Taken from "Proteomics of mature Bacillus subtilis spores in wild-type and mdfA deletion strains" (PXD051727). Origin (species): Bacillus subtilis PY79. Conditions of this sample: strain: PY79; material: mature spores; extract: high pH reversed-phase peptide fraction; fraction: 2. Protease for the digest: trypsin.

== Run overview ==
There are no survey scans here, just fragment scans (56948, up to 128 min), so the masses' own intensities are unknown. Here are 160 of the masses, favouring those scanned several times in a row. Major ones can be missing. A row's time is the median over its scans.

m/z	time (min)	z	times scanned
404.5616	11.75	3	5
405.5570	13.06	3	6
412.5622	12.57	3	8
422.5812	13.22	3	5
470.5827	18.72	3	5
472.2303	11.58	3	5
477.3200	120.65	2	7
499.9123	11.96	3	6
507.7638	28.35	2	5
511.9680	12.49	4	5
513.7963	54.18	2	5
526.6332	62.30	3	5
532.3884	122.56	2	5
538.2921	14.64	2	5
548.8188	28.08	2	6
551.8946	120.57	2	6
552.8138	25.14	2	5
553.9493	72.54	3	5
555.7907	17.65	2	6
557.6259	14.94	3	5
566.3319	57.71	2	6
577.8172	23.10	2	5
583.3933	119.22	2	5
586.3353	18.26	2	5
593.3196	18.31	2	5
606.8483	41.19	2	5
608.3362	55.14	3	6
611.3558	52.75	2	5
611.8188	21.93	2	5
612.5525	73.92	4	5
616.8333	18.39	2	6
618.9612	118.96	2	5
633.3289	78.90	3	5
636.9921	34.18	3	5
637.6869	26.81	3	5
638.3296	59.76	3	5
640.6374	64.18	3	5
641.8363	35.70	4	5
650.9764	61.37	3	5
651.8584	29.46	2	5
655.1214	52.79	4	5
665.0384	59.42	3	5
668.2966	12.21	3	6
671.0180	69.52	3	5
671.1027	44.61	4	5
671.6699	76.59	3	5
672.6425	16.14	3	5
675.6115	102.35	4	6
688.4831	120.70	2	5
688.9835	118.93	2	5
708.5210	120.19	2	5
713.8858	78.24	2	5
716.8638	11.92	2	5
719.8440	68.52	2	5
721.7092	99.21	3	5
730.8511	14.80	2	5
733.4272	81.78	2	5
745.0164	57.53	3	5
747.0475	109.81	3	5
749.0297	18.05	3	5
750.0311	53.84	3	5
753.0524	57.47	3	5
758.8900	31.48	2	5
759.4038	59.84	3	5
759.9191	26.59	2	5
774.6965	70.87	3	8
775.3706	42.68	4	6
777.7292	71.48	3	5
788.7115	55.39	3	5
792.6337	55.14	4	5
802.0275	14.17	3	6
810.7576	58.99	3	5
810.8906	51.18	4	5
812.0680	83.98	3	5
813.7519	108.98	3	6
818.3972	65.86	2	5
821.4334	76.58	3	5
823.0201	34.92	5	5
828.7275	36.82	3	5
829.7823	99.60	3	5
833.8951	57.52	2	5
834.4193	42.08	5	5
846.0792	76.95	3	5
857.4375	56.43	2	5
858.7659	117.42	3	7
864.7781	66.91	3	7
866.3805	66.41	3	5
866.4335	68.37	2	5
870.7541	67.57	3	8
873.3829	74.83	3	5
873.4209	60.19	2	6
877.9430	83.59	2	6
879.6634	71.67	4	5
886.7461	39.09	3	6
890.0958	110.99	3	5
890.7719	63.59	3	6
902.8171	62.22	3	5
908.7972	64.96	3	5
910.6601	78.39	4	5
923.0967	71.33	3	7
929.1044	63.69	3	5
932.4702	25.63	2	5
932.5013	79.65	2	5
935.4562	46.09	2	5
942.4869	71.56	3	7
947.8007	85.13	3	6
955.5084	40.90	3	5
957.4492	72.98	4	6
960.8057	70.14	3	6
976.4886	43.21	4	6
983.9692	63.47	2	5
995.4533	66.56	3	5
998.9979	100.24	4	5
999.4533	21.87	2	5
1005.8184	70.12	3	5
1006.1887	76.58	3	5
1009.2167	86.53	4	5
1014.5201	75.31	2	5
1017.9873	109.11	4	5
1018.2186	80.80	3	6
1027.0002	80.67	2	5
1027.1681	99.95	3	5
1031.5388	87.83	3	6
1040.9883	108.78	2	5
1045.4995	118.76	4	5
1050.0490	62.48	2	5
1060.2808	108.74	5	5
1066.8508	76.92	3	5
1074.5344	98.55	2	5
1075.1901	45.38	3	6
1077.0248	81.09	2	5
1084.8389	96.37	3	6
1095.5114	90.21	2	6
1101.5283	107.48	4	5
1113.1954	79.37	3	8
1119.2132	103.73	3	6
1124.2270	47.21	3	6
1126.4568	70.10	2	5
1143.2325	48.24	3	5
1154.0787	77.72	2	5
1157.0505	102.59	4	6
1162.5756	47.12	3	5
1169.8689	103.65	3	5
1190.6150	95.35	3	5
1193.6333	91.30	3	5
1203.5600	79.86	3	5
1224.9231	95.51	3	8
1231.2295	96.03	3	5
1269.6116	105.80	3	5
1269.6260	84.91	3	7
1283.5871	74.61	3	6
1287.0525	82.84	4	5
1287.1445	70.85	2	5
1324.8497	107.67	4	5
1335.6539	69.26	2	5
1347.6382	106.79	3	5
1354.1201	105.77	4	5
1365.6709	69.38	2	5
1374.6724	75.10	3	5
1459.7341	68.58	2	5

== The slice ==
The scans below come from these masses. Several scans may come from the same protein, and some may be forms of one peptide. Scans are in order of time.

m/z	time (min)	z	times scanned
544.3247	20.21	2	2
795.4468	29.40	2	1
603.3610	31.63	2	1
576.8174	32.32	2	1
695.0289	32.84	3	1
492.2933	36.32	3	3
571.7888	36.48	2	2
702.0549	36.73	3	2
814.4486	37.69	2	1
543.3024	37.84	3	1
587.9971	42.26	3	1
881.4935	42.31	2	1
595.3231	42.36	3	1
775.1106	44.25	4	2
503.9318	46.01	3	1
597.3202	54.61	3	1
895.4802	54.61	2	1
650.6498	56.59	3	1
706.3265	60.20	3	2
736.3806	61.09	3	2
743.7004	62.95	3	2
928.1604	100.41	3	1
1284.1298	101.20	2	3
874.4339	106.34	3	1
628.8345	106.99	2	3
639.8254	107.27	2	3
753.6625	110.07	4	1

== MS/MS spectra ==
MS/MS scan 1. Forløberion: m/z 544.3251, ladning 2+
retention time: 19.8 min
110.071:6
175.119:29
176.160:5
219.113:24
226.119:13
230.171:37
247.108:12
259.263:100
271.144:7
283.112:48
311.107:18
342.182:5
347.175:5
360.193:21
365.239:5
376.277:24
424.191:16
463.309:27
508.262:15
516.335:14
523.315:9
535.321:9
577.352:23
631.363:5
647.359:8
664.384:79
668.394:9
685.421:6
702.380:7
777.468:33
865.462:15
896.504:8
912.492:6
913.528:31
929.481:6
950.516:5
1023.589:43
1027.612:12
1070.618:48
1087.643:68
Best candidate: (tmt)-RVAELDR - 0.90
Protein: Probable 2-ketogluconate reductase (yvcT, O32264)
Annotated peaks: y1 175.119, y6 702.380, b4 685.421, b6 913.528, b4-NH3 668.394, b6-NH3 896.504, prec-H2O^2 535.321, prec 1087.643, cleaved tag 230.171

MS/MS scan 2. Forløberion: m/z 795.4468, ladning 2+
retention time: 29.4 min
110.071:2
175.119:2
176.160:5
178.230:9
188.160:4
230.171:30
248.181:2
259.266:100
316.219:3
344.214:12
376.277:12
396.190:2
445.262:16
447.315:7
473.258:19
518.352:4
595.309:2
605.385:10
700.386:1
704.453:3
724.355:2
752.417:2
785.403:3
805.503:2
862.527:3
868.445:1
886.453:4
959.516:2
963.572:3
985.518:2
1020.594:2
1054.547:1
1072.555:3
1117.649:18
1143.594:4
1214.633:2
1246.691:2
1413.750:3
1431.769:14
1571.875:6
Best candidate: (tmt)-NEPGTGTVSAAK(tmt) - 0.99
Protein: Uncharacterized sugar epimerase YhfK (yhfK, O07609)
Annotated peaks: y1 376.277, y2 447.315, y3 518.352, y4 605.385, y5 704.453, y6 805.503, y7 862.527, y8 963.572, y9 1020.594, y10 1117.649, y11 1246.691, b1 344.214, b2 473.258, b6 785.403, b7 886.453, b8 985.518, b9 1072.555, b10 1143.594, b11 1214.633, b7-H2O 868.445, b9-H2O 1054.547, a1 316.219, a2 445.262, cleaved tag 230.171

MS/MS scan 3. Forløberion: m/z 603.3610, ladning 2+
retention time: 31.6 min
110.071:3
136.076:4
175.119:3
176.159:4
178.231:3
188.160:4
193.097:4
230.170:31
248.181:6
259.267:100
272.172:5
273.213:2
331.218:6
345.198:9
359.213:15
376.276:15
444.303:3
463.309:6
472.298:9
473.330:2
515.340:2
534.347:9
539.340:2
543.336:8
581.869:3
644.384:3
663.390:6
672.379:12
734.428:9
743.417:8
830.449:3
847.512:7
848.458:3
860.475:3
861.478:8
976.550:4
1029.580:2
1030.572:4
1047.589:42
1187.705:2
Best candidate: (tmt)-ELAEASK(tmt) - 0.99
Protein: Peptide methionine sulfoxide reductase MsrA (msrA, P54154)
Annotated peaks: y1 376.276, y2 463.309, y3 534.347, y4 663.390, y5 734.428, y6 847.512, b1 359.213, b2 472.298, b3 543.336, b4 672.379, b5 743.417, b6 830.449, a1 331.218, a2 444.303, a3 515.340, a4 644.384, cleaved tag 230.170

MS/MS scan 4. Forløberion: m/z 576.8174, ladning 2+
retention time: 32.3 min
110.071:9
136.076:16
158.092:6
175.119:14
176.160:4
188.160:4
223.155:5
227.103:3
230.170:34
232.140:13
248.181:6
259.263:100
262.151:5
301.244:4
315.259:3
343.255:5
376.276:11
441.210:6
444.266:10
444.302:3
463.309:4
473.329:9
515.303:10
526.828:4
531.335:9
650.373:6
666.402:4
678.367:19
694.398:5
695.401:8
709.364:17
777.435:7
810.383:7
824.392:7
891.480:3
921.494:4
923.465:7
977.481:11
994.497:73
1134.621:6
Best candidate: (tmt)-VDAYVNSR - 0.90
Protein: Probable amino-acid-binding protein YxeM (yxeM, P54952)
Annotated peaks: y1 175.119, y2 262.151, y6 709.364, y7 824.392, b2 444.266, b3 515.303, b4 678.367, b5 777.435, b6 891.480, y1-NH3 158.092, a1 301.244, a4 650.373, imm(Y) 136.076, cleaved tag 230.170

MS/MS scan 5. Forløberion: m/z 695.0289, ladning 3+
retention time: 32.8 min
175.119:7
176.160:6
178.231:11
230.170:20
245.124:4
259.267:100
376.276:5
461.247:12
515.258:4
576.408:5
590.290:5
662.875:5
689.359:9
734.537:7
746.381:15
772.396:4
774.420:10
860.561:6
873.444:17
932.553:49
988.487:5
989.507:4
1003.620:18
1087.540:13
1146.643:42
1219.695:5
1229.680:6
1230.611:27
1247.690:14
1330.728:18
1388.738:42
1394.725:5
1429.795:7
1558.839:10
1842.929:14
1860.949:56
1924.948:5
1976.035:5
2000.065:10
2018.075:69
Best candidate: (tmt)-TK(tmt)EDVDTM(ox)VEAGASR - 0.99
Protein: Deoxyribose-phosphate aldolase (deoC, P39121)
Annotated peaks: y1 175.119, y5 461.247, y6 590.290, y7 689.359, b4 932.553, b6 1146.643, b7 1247.690, b8 1394.725, y2-NH3 245.124, y8-CH4SO 772.396, y9-CH4SO 873.444, y11-CH4SO 1087.540, b7-H2O 1229.680, b8-CH4SO 1330.728, b9-CH4SO 1429.795, b10-CH4SO 1558.839, a7 1219.695, cleaved tag 230.170

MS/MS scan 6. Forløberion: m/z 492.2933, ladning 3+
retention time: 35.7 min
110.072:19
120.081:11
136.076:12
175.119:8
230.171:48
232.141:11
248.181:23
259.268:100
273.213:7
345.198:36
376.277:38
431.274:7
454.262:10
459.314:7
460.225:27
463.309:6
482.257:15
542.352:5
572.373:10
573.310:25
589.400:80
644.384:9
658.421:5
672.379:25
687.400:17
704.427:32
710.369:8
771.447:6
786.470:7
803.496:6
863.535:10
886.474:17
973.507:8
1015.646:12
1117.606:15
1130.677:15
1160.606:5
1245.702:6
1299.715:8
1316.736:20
Best candidate: (tmt)-N(deam)DIVVDGRK(tmt) - 0.99
Protein: Lipoate-protein ligase LplJ (lplJ, O07608)
Annotated peaks: y1 376.277, y3 589.400, y4 704.427, y5 803.496, y7 1015.646, y8 1130.677, b1 345.198, b2 460.225, b3 573.310, b4 672.379, b5 771.447, b6 886.474, y3-NH3 572.373, y4-NH3 687.400, y5-NH3 786.470, a4 644.384, cleaved tag 230.171

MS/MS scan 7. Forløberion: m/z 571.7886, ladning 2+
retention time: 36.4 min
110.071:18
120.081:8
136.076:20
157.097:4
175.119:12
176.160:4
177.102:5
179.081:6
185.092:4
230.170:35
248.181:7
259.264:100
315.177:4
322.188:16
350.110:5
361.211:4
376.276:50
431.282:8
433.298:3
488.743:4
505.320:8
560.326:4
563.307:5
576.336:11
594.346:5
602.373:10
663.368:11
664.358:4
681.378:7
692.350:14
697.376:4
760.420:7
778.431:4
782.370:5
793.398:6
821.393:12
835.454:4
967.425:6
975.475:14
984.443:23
Best candidate: (tmt)-MTTEEFR - 0.99
Protein: Lipoate-protein ligase LplJ (lplJ, O07608)
Annotated peaks: y1 175.119, y2 322.188, y6 782.370, b1 361.211, b3 563.307, b4 692.350, b5 821.393, a4 664.358, a5 793.398, imm(F) 120.081, cleaved tag 230.170

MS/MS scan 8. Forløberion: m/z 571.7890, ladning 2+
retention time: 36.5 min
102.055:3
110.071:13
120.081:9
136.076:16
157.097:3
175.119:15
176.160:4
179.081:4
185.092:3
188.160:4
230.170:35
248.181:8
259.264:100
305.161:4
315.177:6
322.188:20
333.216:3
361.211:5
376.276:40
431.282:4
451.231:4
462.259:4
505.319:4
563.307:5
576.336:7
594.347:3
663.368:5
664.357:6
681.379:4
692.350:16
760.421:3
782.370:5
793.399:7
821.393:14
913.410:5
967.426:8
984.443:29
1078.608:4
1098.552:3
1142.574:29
Same precursor as scan 7 and at about the same time. Recurring here: that scan's b1, b3, b4, b5, y1, y2 and y6.
Best candidate: (tmt)-MTTEEFR - 0.99
Protein: Lipoate-protein ligase LplJ (lplJ, O07608)
Annotated peaks: y1 175.119, y2 322.188, y3 451.231, y6 782.370, b1 361.211, b2 462.259, b3 563.307, b4 692.350, b5 821.393, y2-NH3 305.161, a1 333.216, a4 664.357, a5 793.399, prec 1142.574, imm(E) 102.055, imm(F) 120.081, cleaved tag 230.170

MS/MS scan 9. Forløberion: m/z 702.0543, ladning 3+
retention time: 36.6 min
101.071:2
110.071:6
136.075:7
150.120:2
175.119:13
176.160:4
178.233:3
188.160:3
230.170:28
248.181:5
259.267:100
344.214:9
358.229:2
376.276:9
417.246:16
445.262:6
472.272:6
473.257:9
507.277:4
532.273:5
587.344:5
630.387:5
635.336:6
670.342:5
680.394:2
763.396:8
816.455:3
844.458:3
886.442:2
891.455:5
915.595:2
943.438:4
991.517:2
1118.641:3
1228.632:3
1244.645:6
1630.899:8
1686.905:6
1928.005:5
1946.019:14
Best candidate: (tmt)-NEPGTGTVSAAK(tmt)DLER with an M+1 precursor - 0.99
Protein: Uncharacterized sugar epimerase YhfK (yhfK, O07609)
Annotated peaks: y1 175.119, y3 417.246, y4 532.273, y8 1118.641, y14 1630.899, b1 344.214, b2 473.257, b7 886.442, b13 1686.905, y6-NH3^2 472.272, cleaved tag 230.170

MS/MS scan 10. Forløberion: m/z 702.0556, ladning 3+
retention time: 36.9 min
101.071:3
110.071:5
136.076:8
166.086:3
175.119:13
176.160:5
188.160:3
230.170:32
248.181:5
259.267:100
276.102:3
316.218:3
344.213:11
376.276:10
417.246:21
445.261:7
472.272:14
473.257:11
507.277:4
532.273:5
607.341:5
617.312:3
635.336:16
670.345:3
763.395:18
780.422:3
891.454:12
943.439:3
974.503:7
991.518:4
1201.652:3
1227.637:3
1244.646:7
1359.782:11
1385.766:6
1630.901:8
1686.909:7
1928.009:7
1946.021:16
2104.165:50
Best candidate: (tmt)-NEPGTGTVSAAK(tmt)DLER with an M+1 precursor - 0.85
Protein: Uncharacterized sugar epimerase YhfK (yhfK, O07609)
Annotated peaks: y1 175.119, y3 417.246, y4 532.273, y14 1630.901, b1 344.213, b2 473.257, b13 1686.909, y6-NH3^2 472.272, a1 316.218, cleaved tag 230.170

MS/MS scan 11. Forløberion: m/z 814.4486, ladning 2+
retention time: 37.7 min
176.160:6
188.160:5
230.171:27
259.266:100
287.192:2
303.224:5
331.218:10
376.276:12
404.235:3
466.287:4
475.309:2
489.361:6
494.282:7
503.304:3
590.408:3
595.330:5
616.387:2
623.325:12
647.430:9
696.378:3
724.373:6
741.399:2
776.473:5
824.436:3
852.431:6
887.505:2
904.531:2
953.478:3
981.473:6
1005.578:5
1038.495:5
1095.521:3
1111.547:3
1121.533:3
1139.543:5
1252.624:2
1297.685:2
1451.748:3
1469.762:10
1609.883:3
Best candidate: (tmt)-TYETQEGTLK(tmt) - 0.99
Protein: Probable amino-acid-binding protein YxeM (yxeM, P54952)
Annotated peaks: y1 376.276, y2 489.361, y3 590.408, y4 647.430, y5 776.473, y6 904.531, y7 1005.578, y9 1297.685, b1 331.218, b2 494.282, b3 623.325, b4 724.373, b5 852.431, b6 981.473, b7 1038.495, b8 1139.543, b9 1252.624, y6-NH3 887.505, b8-H2O 1121.533, a1 303.224, a2 466.287, a3 595.330, a4 696.378, a5 824.436, a6 953.478, a8 1111.547, cleaved tag 230.171

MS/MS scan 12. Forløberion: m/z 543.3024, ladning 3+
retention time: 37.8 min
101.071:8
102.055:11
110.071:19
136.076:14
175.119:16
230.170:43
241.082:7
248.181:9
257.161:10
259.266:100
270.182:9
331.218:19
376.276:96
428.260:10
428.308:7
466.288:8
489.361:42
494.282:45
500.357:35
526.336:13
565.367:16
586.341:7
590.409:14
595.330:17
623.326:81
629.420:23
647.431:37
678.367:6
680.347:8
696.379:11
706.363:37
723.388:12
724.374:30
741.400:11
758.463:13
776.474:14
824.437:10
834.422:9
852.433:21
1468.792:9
The same neutral mass as scan 11, at another charge and at about the same time. Shared peaks include that scan's b3, b4, b5, y1, y2, y3, y4 and y5.
Best candidate: (tmt)-TYETQEGTLK(tmt) - 0.99
Protein: Probable amino-acid-binding protein YxeM (yxeM, P54952)
Annotated peaks: y1 376.276, y2 489.361, y3 590.409, y4 647.431, y5 776.474, b1 331.218, b2 494.282, b3 623.326, b4 724.374, b5 852.433, y4-H2O 629.420, y5-H2O 758.463, b4-H2O 706.363, b5-H2O 834.422, a2 466.288, a3 595.330, a4 696.379, a5 824.437, imm(Q) 101.071, imm(E) 102.055, imm(Y) 136.076, cleaved tag 230.170

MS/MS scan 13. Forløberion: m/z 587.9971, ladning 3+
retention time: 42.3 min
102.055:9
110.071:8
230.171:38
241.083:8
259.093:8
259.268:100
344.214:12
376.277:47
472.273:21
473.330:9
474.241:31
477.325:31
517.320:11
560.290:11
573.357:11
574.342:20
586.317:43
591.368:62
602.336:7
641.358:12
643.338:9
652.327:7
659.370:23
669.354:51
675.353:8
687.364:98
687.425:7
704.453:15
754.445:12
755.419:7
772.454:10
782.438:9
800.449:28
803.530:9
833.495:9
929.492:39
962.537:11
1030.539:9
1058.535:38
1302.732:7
Best candidate: (tmt)-NQNTIEEINTK(tmt) - 0.99
Protein: Lipoate-protein ligase LplJ (lplJ, O07608)
Annotated peaks: y1 376.277, y2 477.325, y3 591.368, y4 704.453, y5 833.495, y6 962.537, b1 344.214, b2 472.273, b3 586.317, b4 687.364, b5 800.449, b6 929.492, b7 1058.535, y3-H2O 573.357, y3-NH3 574.342, y4-NH3 687.425, b4-H2O 669.354, b5-H2O 782.438, a4 659.370, a5 772.454, a7 1030.539, internal-EE-H2O 241.083, internal-EE 259.093, imm(E) 102.055, cleaved tag 230.171

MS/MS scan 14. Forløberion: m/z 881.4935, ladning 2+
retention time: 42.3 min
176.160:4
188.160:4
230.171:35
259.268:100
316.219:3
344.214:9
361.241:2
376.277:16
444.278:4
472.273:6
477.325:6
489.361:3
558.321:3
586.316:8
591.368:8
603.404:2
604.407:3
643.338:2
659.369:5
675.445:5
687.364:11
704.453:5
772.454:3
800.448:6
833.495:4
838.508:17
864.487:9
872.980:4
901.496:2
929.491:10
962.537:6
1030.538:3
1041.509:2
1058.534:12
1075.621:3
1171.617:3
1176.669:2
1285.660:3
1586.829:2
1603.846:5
The same neutral mass as scan 13, in a different charge state and at about the same time. Recurring here: scan 13's b6, b7, y1, y2, y3, y4, y5 and y6.
Best candidate: (tmt)-NQNTIEEINTK(tmt) - 0.99
Protein: Lipoate-protein ligase LplJ (lplJ, O07608)
Annotated peaks: y1 376.277, y2 477.325, y3 591.368, y4 704.453, y5 833.495, y6 962.537, y7 1075.621, y8 1176.669, b1 344.214, b2 472.273, b3 586.316, b4 687.364, b5 800.448, b6 929.491, b7 1058.534, b8 1171.617, b9 1285.660, b7-NH3 1041.509, a1 316.219, a2 444.278, a3 558.321, a4 659.369, a5 772.454, a6 901.496, a7 1030.538, prec-NH3^2 872.980, cleaved tag 230.171

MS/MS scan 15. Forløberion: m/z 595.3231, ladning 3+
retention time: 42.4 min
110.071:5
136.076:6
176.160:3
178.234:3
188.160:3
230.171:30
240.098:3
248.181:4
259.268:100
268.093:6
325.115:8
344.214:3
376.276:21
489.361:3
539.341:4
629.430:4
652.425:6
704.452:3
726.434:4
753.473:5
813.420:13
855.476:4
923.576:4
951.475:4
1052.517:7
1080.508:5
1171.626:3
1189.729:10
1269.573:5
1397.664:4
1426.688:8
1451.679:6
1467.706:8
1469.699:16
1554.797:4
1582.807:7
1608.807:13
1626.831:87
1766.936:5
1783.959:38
Best candidate: (tmt)-NQNTIEEINTK(tmt) plus a sodium ion in place of a proton (+21.982 Da), site not determined - 0.40
Protein: Lipoate-protein ligase LplJ (lplJ, O07608), if the peptide is right
Annotated peaks: y1 376.276, y4 704.452, b1 344.214, b6 951.475, b7 1080.508, a7 1052.517, prec 1783.959, cleaved tag 230.171

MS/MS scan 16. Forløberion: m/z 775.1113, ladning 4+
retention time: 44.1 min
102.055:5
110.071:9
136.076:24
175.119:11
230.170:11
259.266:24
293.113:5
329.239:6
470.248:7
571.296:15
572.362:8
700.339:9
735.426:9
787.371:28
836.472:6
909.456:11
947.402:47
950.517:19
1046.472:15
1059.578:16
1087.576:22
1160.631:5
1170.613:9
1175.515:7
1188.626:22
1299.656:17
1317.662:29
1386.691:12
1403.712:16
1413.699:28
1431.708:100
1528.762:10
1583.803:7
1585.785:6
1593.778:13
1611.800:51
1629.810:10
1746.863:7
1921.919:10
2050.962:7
Best candidate: (tmt)-VVSGYTGGHTENPTYEEVC(cam)SETTGHR with an M+1 precursor - 0.99
Protein: Peptide methionine sulfoxide reductase MsrA (msrA, P54154)
Annotated peaks: y1 175.119, y4 470.248, y5 571.296, y6 700.339, y7 787.371, y8 947.402, y9 1046.472, y10 1175.515, b1 329.239, b4 572.362, b5 735.426, b6 836.472, b8 950.517, b9 1087.576, b10 1188.626, b11 1317.662, b12 1431.708, b13 1528.762, b14 1629.810, b16 1921.919, b17 2050.962, b10-H2O 1170.613, b11-H2O 1299.656, b12-H2O 1413.699, b14-H2O 1611.800, a9 1059.578, a10 1160.631, a12 1403.712, internal-YE 293.113, imm(E) 102.055, imm(H) 110.071, imm(Y) 136.076, cleaved tag 230.170

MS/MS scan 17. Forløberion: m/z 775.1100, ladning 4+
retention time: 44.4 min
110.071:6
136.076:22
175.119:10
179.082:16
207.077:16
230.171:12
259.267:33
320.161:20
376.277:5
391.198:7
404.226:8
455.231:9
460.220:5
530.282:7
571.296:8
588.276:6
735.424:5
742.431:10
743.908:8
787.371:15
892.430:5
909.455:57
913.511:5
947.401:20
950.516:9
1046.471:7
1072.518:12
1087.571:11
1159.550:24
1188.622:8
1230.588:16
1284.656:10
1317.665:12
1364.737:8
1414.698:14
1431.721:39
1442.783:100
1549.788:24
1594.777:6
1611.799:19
Best candidate: (tmt)-VVSGYTGGHTENPTYEEVC(cam)SETTGHR with an M+1 precursor - 0.90
Protein: Peptide methionine sulfoxide reductase MsrA (msrA, P54154)
Annotated peaks: y1 175.119, y5 571.296, y7 787.371, y8 947.401, y9 1046.471, b5 735.424, b8 950.516, b9 1087.571, b10 1188.622, b11 1317.665, b12 1431.721, b14-H2O 1611.799, imm(H) 110.071, imm(Y) 136.076, cleaved tag 230.171

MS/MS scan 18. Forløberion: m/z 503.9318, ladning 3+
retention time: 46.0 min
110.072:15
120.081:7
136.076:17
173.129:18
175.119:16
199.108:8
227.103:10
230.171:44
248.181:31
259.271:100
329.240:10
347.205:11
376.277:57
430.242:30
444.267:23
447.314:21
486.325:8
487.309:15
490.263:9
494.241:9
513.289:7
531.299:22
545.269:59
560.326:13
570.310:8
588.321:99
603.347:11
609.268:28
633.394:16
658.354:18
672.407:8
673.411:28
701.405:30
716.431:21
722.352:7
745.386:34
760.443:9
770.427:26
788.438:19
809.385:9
Best candidate: (tmt)-VDSGLSIDM(ox)ATR - 0.99
Protein: Phospholipase YtpA (ytpA, O34705)
Annotated peaks: y1 175.119, y3 347.205, y4 494.241, y5 609.268, y6 722.352, y7 809.385, b1 329.240, b2 444.267, b3 531.299, b4 588.321, b5 701.405, b6 788.438, y4-CH4SO 430.242, y5-CH4SO 545.269, y6-CH4SO 658.354, y7-CH4SO 745.386, b3-H2O 513.289, b4-H2O 570.310, b6-H2O 770.427, a4 560.326, a5 673.411, a6 760.443, cleaved tag 230.171

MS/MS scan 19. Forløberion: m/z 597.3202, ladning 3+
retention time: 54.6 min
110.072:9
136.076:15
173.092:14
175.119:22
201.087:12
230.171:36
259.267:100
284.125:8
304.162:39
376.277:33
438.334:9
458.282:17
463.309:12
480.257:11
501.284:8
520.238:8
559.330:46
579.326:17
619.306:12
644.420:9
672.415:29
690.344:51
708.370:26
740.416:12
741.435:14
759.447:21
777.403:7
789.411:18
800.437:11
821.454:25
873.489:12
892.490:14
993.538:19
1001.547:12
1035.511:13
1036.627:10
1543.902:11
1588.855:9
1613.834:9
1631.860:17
Best candidate: (tmt)-LDTISNQVAVTDER - 0.99
Protein: Probable amino-acid-binding protein YxeM (yxeM, P54952)
Annotated peaks: y1 175.119, y2 304.162, y4 520.238, y5 619.306, y6 690.344, y7 789.411, b2 458.282, b3 559.330, b4 672.415, b5 759.447, b6 873.489, b7 1001.547, b5-H2O 741.435, a4 644.420, cleaved tag 230.171

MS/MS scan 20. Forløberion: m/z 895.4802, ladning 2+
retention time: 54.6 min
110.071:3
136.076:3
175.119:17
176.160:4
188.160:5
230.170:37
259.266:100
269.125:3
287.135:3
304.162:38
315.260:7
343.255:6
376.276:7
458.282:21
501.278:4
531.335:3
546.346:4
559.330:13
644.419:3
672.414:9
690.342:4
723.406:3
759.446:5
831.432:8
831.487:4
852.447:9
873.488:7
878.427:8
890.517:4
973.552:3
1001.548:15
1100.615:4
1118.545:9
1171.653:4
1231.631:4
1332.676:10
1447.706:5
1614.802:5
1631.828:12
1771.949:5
The same neutral mass as scan 19, in a different charge state and at about the same time. The peaks in common include that scan's b3, b4, b5, b6, b7, y1, y2 and y6.
Best candidate: (tmt)-LDTISNQVAVTDER - 0.99
Protein: Probable amino-acid-binding protein YxeM (yxeM, P54952)
Annotated peaks: y1 175.119, y2 304.162, y6 690.342, y10 1118.545, y11 1231.631, y12 1332.676, y13 1447.706, b1 343.255, b2 458.282, b3 559.330, b4 672.414, b5 759.446, b6 873.488, b7 1001.548, b8 1100.615, b9 1171.653, y2-NH3 287.135, a1 315.260, a3 531.335, a4 644.419, a7 973.552, cleaved tag 230.170

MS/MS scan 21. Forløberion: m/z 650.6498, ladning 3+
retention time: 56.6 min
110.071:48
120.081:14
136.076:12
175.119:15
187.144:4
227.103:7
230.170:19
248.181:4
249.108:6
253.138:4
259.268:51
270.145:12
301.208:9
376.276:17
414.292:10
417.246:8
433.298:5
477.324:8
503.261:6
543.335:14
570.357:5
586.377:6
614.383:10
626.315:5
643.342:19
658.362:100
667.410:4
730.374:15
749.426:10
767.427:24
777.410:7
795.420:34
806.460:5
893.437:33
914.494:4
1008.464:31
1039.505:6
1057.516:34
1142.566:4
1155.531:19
Best candidate: (tmt)-AIEDHFDYSPELER - 0.90
Protein: UTP--glucose-1-phosphate uridylyltransferase (gtaB, Q05852)
Annotated peaks: y1 175.119, y3 417.246, y5 643.342, y6 730.374, y7 893.437, y8 1008.464, y9 1155.531, b1 301.208, b2 414.292, b3 543.335, b4 658.362, b5 795.420, b7 1057.516, y5-NH3 626.315, b5-H2O 777.410, b7-H2O 1039.505, a5 767.427, internal-PE 227.103, imm(H) 110.071, imm(F) 120.081, imm(Y) 136.076, cleaved tag 230.170

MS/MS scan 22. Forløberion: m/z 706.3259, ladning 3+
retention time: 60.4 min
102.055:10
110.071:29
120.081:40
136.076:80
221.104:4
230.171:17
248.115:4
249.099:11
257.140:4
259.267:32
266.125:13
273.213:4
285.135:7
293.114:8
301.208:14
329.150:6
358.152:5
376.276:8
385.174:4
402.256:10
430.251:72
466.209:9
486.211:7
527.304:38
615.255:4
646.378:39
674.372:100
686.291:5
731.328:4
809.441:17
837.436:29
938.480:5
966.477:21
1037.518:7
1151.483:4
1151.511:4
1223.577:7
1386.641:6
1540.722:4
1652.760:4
Best candidate: (tmt)-AEPFYEAEGYHQHFY - 0.99
Protein: Peptide methionine sulfoxide reductase MsrA (msrA, P54154)
Annotated peaks: y2 329.150, y3 466.209, y5 731.328, y9 1151.483, b1 301.208, b2 430.251, b3 527.304, b4 674.372, b5 837.436, b6 966.477, b7 1037.518, b9 1223.577, b10 1386.641, a1 273.213, a2 402.256, a4 646.378, a5 809.441, a6 938.480, internal-HF-CO 257.140, internal-HQ 266.125, internal-HF 285.135, internal-YE 293.114, internal-GYH 358.152, internal-GYHQ 486.211, imm(E) 102.055, imm(H) 110.071, imm(F) 120.081, imm(Y) 136.076, cleaved tag 230.171

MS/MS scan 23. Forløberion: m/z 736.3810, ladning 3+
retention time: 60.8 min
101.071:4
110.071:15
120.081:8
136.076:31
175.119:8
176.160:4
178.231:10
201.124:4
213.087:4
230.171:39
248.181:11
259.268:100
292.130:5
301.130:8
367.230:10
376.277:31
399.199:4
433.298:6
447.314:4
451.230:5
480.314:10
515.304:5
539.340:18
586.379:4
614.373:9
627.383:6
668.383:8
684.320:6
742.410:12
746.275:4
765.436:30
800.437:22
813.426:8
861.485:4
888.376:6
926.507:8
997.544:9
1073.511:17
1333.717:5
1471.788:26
Best candidate: (tmt)-HIFN(deam)TN(deam)DVGNVPEYK(tmt) - 0.98
Protein: Lipoate-protein ligase LplJ (lplJ, O07608)
Annotated peaks: y1 376.277, y2 539.340, y3 668.383, y4 765.436, b1 367.230, b2 480.314, b3 627.383, b4 742.410, b7 1073.511, imm(H) 110.071, imm(F) 120.081, imm(Y) 136.076, cleaved tag 230.171

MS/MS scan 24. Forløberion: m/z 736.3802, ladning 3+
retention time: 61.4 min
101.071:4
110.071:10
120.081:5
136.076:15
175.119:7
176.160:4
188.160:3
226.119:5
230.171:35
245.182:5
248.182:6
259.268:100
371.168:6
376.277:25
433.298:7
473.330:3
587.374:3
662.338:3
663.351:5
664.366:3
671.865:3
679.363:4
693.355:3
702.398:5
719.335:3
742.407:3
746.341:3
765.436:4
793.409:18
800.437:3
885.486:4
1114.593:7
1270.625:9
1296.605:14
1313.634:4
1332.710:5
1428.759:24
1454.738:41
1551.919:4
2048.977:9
Best candidate: (tmt)-HIFN(deam)TN(deam)DVGNVPEYK(tmt) - 0.15; (tmt)-HIFN(deam)TNDVGN(deam)VPEYK(tmt) - 0.10
The fragments leave the site open.
Protein: Lipoate-protein ligase LplJ (lplJ, O07608), if the peptide is right
Annotated peaks, taking the likeliest candidate: y1 376.277, y4 765.436, b4 742.407, imm(H) 110.071, imm(F) 120.081, imm(Y) 136.076, cleaved tag 230.171

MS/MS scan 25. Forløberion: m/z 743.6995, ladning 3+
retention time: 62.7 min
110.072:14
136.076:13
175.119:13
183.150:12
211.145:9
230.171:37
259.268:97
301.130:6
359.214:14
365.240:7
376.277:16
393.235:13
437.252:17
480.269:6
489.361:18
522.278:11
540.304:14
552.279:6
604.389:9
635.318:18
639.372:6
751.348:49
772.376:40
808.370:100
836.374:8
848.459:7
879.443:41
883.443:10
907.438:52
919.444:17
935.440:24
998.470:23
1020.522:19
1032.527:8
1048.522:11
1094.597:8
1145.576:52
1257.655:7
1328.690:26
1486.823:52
Best candidate: (tmt)-EYNDGVLPLYHM(ox)DVYR - 0.99
Protein: tRNA threonylcarbamoyladenosine biosynthesis protein TsaE (tsaE, O05515)
Annotated peaks: y1 175.119, y3 437.252, y4 552.279, y6 836.374, b1 359.214, b2 522.278, b4 751.348, b5 808.370, b6 907.438, b7 1020.522, y5-CH4SO 635.318, y6-CH4SO 772.376, y7-CH4SO 935.440, y8-CH4SO 1048.522, y9-CH4SO 1145.576, a6 879.443, imm(H) 110.072, imm(Y) 136.076, cleaved tag 230.171

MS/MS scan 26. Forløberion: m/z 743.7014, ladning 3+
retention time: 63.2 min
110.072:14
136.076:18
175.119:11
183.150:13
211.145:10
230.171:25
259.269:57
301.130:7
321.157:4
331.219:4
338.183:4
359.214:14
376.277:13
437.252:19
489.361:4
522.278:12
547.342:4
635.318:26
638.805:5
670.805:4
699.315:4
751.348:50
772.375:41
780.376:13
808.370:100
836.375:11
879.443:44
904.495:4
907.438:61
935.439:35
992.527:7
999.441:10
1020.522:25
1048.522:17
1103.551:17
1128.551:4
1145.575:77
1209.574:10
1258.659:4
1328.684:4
The same precursor as scan 25. The peaks in common include scan 25's b2, b4, b5, b6, b7, y1, y3 and y6.
Best candidate: (tmt)-EYNDGVLPLYHM(ox)DVYR - 0.99
Protein: tRNA threonylcarbamoyladenosine biosynthesis protein TsaE (tsaE, O05515)
Annotated peaks: y1 175.119, y2 338.183, y3 437.252, y5 699.315, y6 836.375, y7 999.441, y9 1209.574, b1 359.214, b2 522.278, b4 751.348, b5 808.370, b6 907.438, b7 1020.522, y2-NH3 321.157, y5-CH4SO 635.318, y6-CH4SO 772.375, y7-CH4SO 935.439, y8-CH4SO 1048.522, y9-CH4SO 1145.575, y10-CH4SO 1258.659, a1 331.219, a5 780.376, a6 879.443, a7 992.527, internal-LP-CO 183.150, internal-LP 211.145, internal-YH 301.130, imm(H) 110.072, imm(Y) 136.076, cleaved tag 230.171

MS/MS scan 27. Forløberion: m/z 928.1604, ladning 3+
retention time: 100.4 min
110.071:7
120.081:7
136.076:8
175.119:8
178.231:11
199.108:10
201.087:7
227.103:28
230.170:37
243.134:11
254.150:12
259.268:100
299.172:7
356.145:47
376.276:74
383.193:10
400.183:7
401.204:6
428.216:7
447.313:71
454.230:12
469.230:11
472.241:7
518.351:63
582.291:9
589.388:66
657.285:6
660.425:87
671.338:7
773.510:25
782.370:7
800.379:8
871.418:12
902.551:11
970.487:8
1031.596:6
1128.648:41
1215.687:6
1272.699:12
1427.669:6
Best candidate: ASLEAAGAEAVLANLEGSPEEIAAAAK(tmt) - 0.99
Protein: Uncharacterized sugar epimerase YhfK (yhfK, O07609)
Annotated peaks: y1 376.276, y2 447.313, y3 518.351, y4 589.388, y5 660.425, y6 773.510, y7 902.551, y8 1031.596, y9 1128.648, y10 1215.687, y11 1272.699, b4 401.204, b5 472.241, b8 671.338, b9 800.379, b10 871.418, b11 970.487, b3-H2O 254.150, b4-H2O 383.193, b5-H2O 454.230, b7-H2O 582.291, b9-H2O 782.370, internal-PE-CO 199.108, internal-EA 201.087, internal-PE 227.103, internal-LE 243.134, internal-LAN 299.172, internal-PEE 356.145, internal-ANLE 428.216, internal-PEEI 469.230, cleaved tag 230.170

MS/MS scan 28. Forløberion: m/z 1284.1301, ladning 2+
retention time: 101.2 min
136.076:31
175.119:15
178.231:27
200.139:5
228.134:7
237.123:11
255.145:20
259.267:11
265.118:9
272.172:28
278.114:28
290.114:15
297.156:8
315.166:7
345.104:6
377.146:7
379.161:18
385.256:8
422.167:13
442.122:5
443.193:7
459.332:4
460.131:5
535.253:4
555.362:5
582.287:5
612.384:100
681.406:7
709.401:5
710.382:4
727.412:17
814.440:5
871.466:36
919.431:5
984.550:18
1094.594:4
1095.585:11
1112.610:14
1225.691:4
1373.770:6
Best candidate: unidentified

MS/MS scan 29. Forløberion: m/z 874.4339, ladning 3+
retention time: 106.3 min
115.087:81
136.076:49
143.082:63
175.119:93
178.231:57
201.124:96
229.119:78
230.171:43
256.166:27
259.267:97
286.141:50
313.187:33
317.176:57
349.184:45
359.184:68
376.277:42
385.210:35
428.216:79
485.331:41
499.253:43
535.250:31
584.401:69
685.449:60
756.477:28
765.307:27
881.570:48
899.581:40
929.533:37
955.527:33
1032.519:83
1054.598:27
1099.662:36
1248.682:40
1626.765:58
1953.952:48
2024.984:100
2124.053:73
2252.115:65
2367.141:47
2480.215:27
Best candidate: (tmt)-AALVTLTEAWEEAELDDADSSR - 0.90
Protein: Polyketide biosynthesis malonyl-ACP decarboxylase PksF (pksF, P40804)
Annotated peaks: y1 175.119, y3 349.184, y5 535.250, y7 765.307, b3 485.331, b4 584.401, b5 685.449, b7 899.581, b9 1099.662, b7-H2O 881.570, cleaved tag 230.171

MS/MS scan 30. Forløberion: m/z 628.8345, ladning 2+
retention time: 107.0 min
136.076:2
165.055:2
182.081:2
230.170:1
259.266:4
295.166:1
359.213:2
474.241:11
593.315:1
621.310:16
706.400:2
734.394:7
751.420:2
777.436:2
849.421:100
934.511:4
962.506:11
Best candidate: (tmt)-EDFLDLIY - 0.99
Protein: Lipoate-protein ligase LplJ (lplJ, O07608)
Annotated peaks: y1 182.081, y2 295.166, b1 359.213, b2 474.241, b3 621.310, b4 734.394, b5 849.421, b6 962.506, a3 593.315, a4 706.400, a6 934.511, imm(Y) 136.076, cleaved tag 230.170

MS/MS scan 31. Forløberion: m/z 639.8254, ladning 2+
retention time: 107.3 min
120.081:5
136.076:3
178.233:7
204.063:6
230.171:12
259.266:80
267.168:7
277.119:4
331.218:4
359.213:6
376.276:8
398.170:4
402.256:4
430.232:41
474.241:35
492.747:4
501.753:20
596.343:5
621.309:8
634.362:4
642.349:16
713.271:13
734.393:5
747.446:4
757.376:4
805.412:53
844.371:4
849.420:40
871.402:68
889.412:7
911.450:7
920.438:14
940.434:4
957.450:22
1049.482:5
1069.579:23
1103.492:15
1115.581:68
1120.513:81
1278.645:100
Best candidate: unidentified

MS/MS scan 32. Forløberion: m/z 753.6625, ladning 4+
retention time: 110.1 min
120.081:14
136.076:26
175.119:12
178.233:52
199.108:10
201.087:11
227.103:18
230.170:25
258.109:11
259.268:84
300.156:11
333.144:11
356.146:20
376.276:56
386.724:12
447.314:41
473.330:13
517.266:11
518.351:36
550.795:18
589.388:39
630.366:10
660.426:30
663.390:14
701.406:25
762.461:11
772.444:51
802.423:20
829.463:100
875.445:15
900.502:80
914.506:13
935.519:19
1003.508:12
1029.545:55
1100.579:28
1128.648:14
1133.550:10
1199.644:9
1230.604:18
Against scan 27, the neutral mass is about 229.16 Da heavier. Recurring here: that scan's y1, y2, y3, y4, y5 and y9. Moved by the same mass: that scan's b4 to 630.366, b5 to 701.406, b8 to 900.502, b9 to 1029.545, b10 to 1100.579.
Best candidate: (tmt)-ASLEAAGAEAVLANLEGSPEEIAAAAK(tmt) - 0.99
Protein: Uncharacterized sugar epimerase YhfK (yhfK, O07609)
Annotated peaks: y1 376.276, y2 447.314, y3 518.351, y4 589.388, y5 660.426, y9 1128.648, b4 630.366, b5 701.406, b6 772.444, b7 829.463, b8 900.502, b9 1029.545, b10 1100.579, b11 1199.644, a3 473.330, internal-PE-CO 199.108, internal-EA 201.087, internal-PE 227.103, internal-GAE 258.109, internal-EAV 300.156, internal-PEE 356.146, cleaved tag 230.170

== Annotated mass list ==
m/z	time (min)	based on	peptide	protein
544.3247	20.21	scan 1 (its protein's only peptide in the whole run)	(tmt)-RVAELDR	yvcT (rests on one peptide)
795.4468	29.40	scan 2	(tmt)-NEPGTGTVSAAK(tmt)	yhfK
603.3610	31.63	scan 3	(tmt)-ELAEASK(tmt)	msrA
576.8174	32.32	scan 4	(tmt)-VDAYVNSR	yxeM
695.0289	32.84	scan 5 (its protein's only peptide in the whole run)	(tmt)-TK(tmt)EDVDTM(ox)VEAGASR	deoC (rests on one peptide)
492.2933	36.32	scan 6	(tmt)-N(deam)DIVVDGRK(tmt)	lplJ
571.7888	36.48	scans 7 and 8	(tmt)-MTTEEFR	lplJ
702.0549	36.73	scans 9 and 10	(tmt)-NEPGTGTVSAAK(tmt)DLER with an M+1 precursor	yhfK
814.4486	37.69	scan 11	(tmt)-TYETQEGTLK(tmt)	yxeM
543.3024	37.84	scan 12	(tmt)-TYETQEGTLK(tmt)	yxeM
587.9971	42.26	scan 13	(tmt)-NQNTIEEINTK(tmt)	lplJ
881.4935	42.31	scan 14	(tmt)-NQNTIEEINTK(tmt)	lplJ
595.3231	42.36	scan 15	(tmt)-NQNTIEEINTK(tmt), carrying a sodium ion in place of a proton (+21.982 Da) at an undetermined site (only a guess)	lplJ, if the peptide is right
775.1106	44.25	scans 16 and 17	(tmt)-VVSGYTGGHTENPTYEEVC(cam)SETTGHR with an M+1 precursor	msrA
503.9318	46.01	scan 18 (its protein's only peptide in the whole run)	(tmt)-VDSGLSIDM(ox)ATR	ytpA (rests on one peptide)
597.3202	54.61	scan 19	(tmt)-LDTISNQVAVTDER	yxeM
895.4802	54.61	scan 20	(tmt)-LDTISNQVAVTDER	yxeM
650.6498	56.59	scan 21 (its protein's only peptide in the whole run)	(tmt)-AIEDHFDYSPELER	gtaB (rests on one peptide)
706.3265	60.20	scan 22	(tmt)-AEPFYEAEGYHQHFY	msrA
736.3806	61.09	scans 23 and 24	(tmt)-HIFN(deam)TN(deam)DVGNVPEYK(tmt)	lplJ
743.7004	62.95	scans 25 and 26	(tmt)-EYNDGVLPLYHM(ox)DVYR	tsaE
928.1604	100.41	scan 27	ASLEAAGAEAVLANLEGSPEEIAAAAK(tmt)	yhfK
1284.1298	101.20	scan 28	unassigned	-
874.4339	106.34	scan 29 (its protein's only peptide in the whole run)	(tmt)-AALVTLTEAWEEAELDDADSSR	pksF (rests on one peptide)
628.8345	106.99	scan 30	(tmt)-EDFLDLIY	lplJ
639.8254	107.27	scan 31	unassigned	-
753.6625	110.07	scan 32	(tmt)-ASLEAAGAEAVLANLEGSPEEIAAAAK(tmt)	yhfK

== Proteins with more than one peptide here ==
- Scans 2, 9, 10, 27 and 32: 3 peptides of Uncharacterized sugar epimerase YhfK (yhfK, O07609). These scans cover residues 39-65 and 157-172 of its 214 residues.
- Scans 3, 16, 17 and 22: 3 peptides of Peptide methionine sulfoxide reductase MsrA (msrA, P54154). These scans cover residues 31-56, 110-116 and 136-150 of its 177 residues.
- Scans 4, 11, 12, 19 and 20: 3 peptides of Probable amino-acid-binding protein YxeM (yxeM, P54952). These scans cover residues 92-105, 167-176 and 183-190 of its 264 residues.
- Scans 6, 7, 8, 13, 14, 23 and 30: 5 peptides of Lipoate-protein ligase LplJ (lplJ, O07608). These scans cover residues 47-57, 123-131, 193-199, 205-219 and 324-331 of its 331 residues. Scans 15 and 24 may belong here too.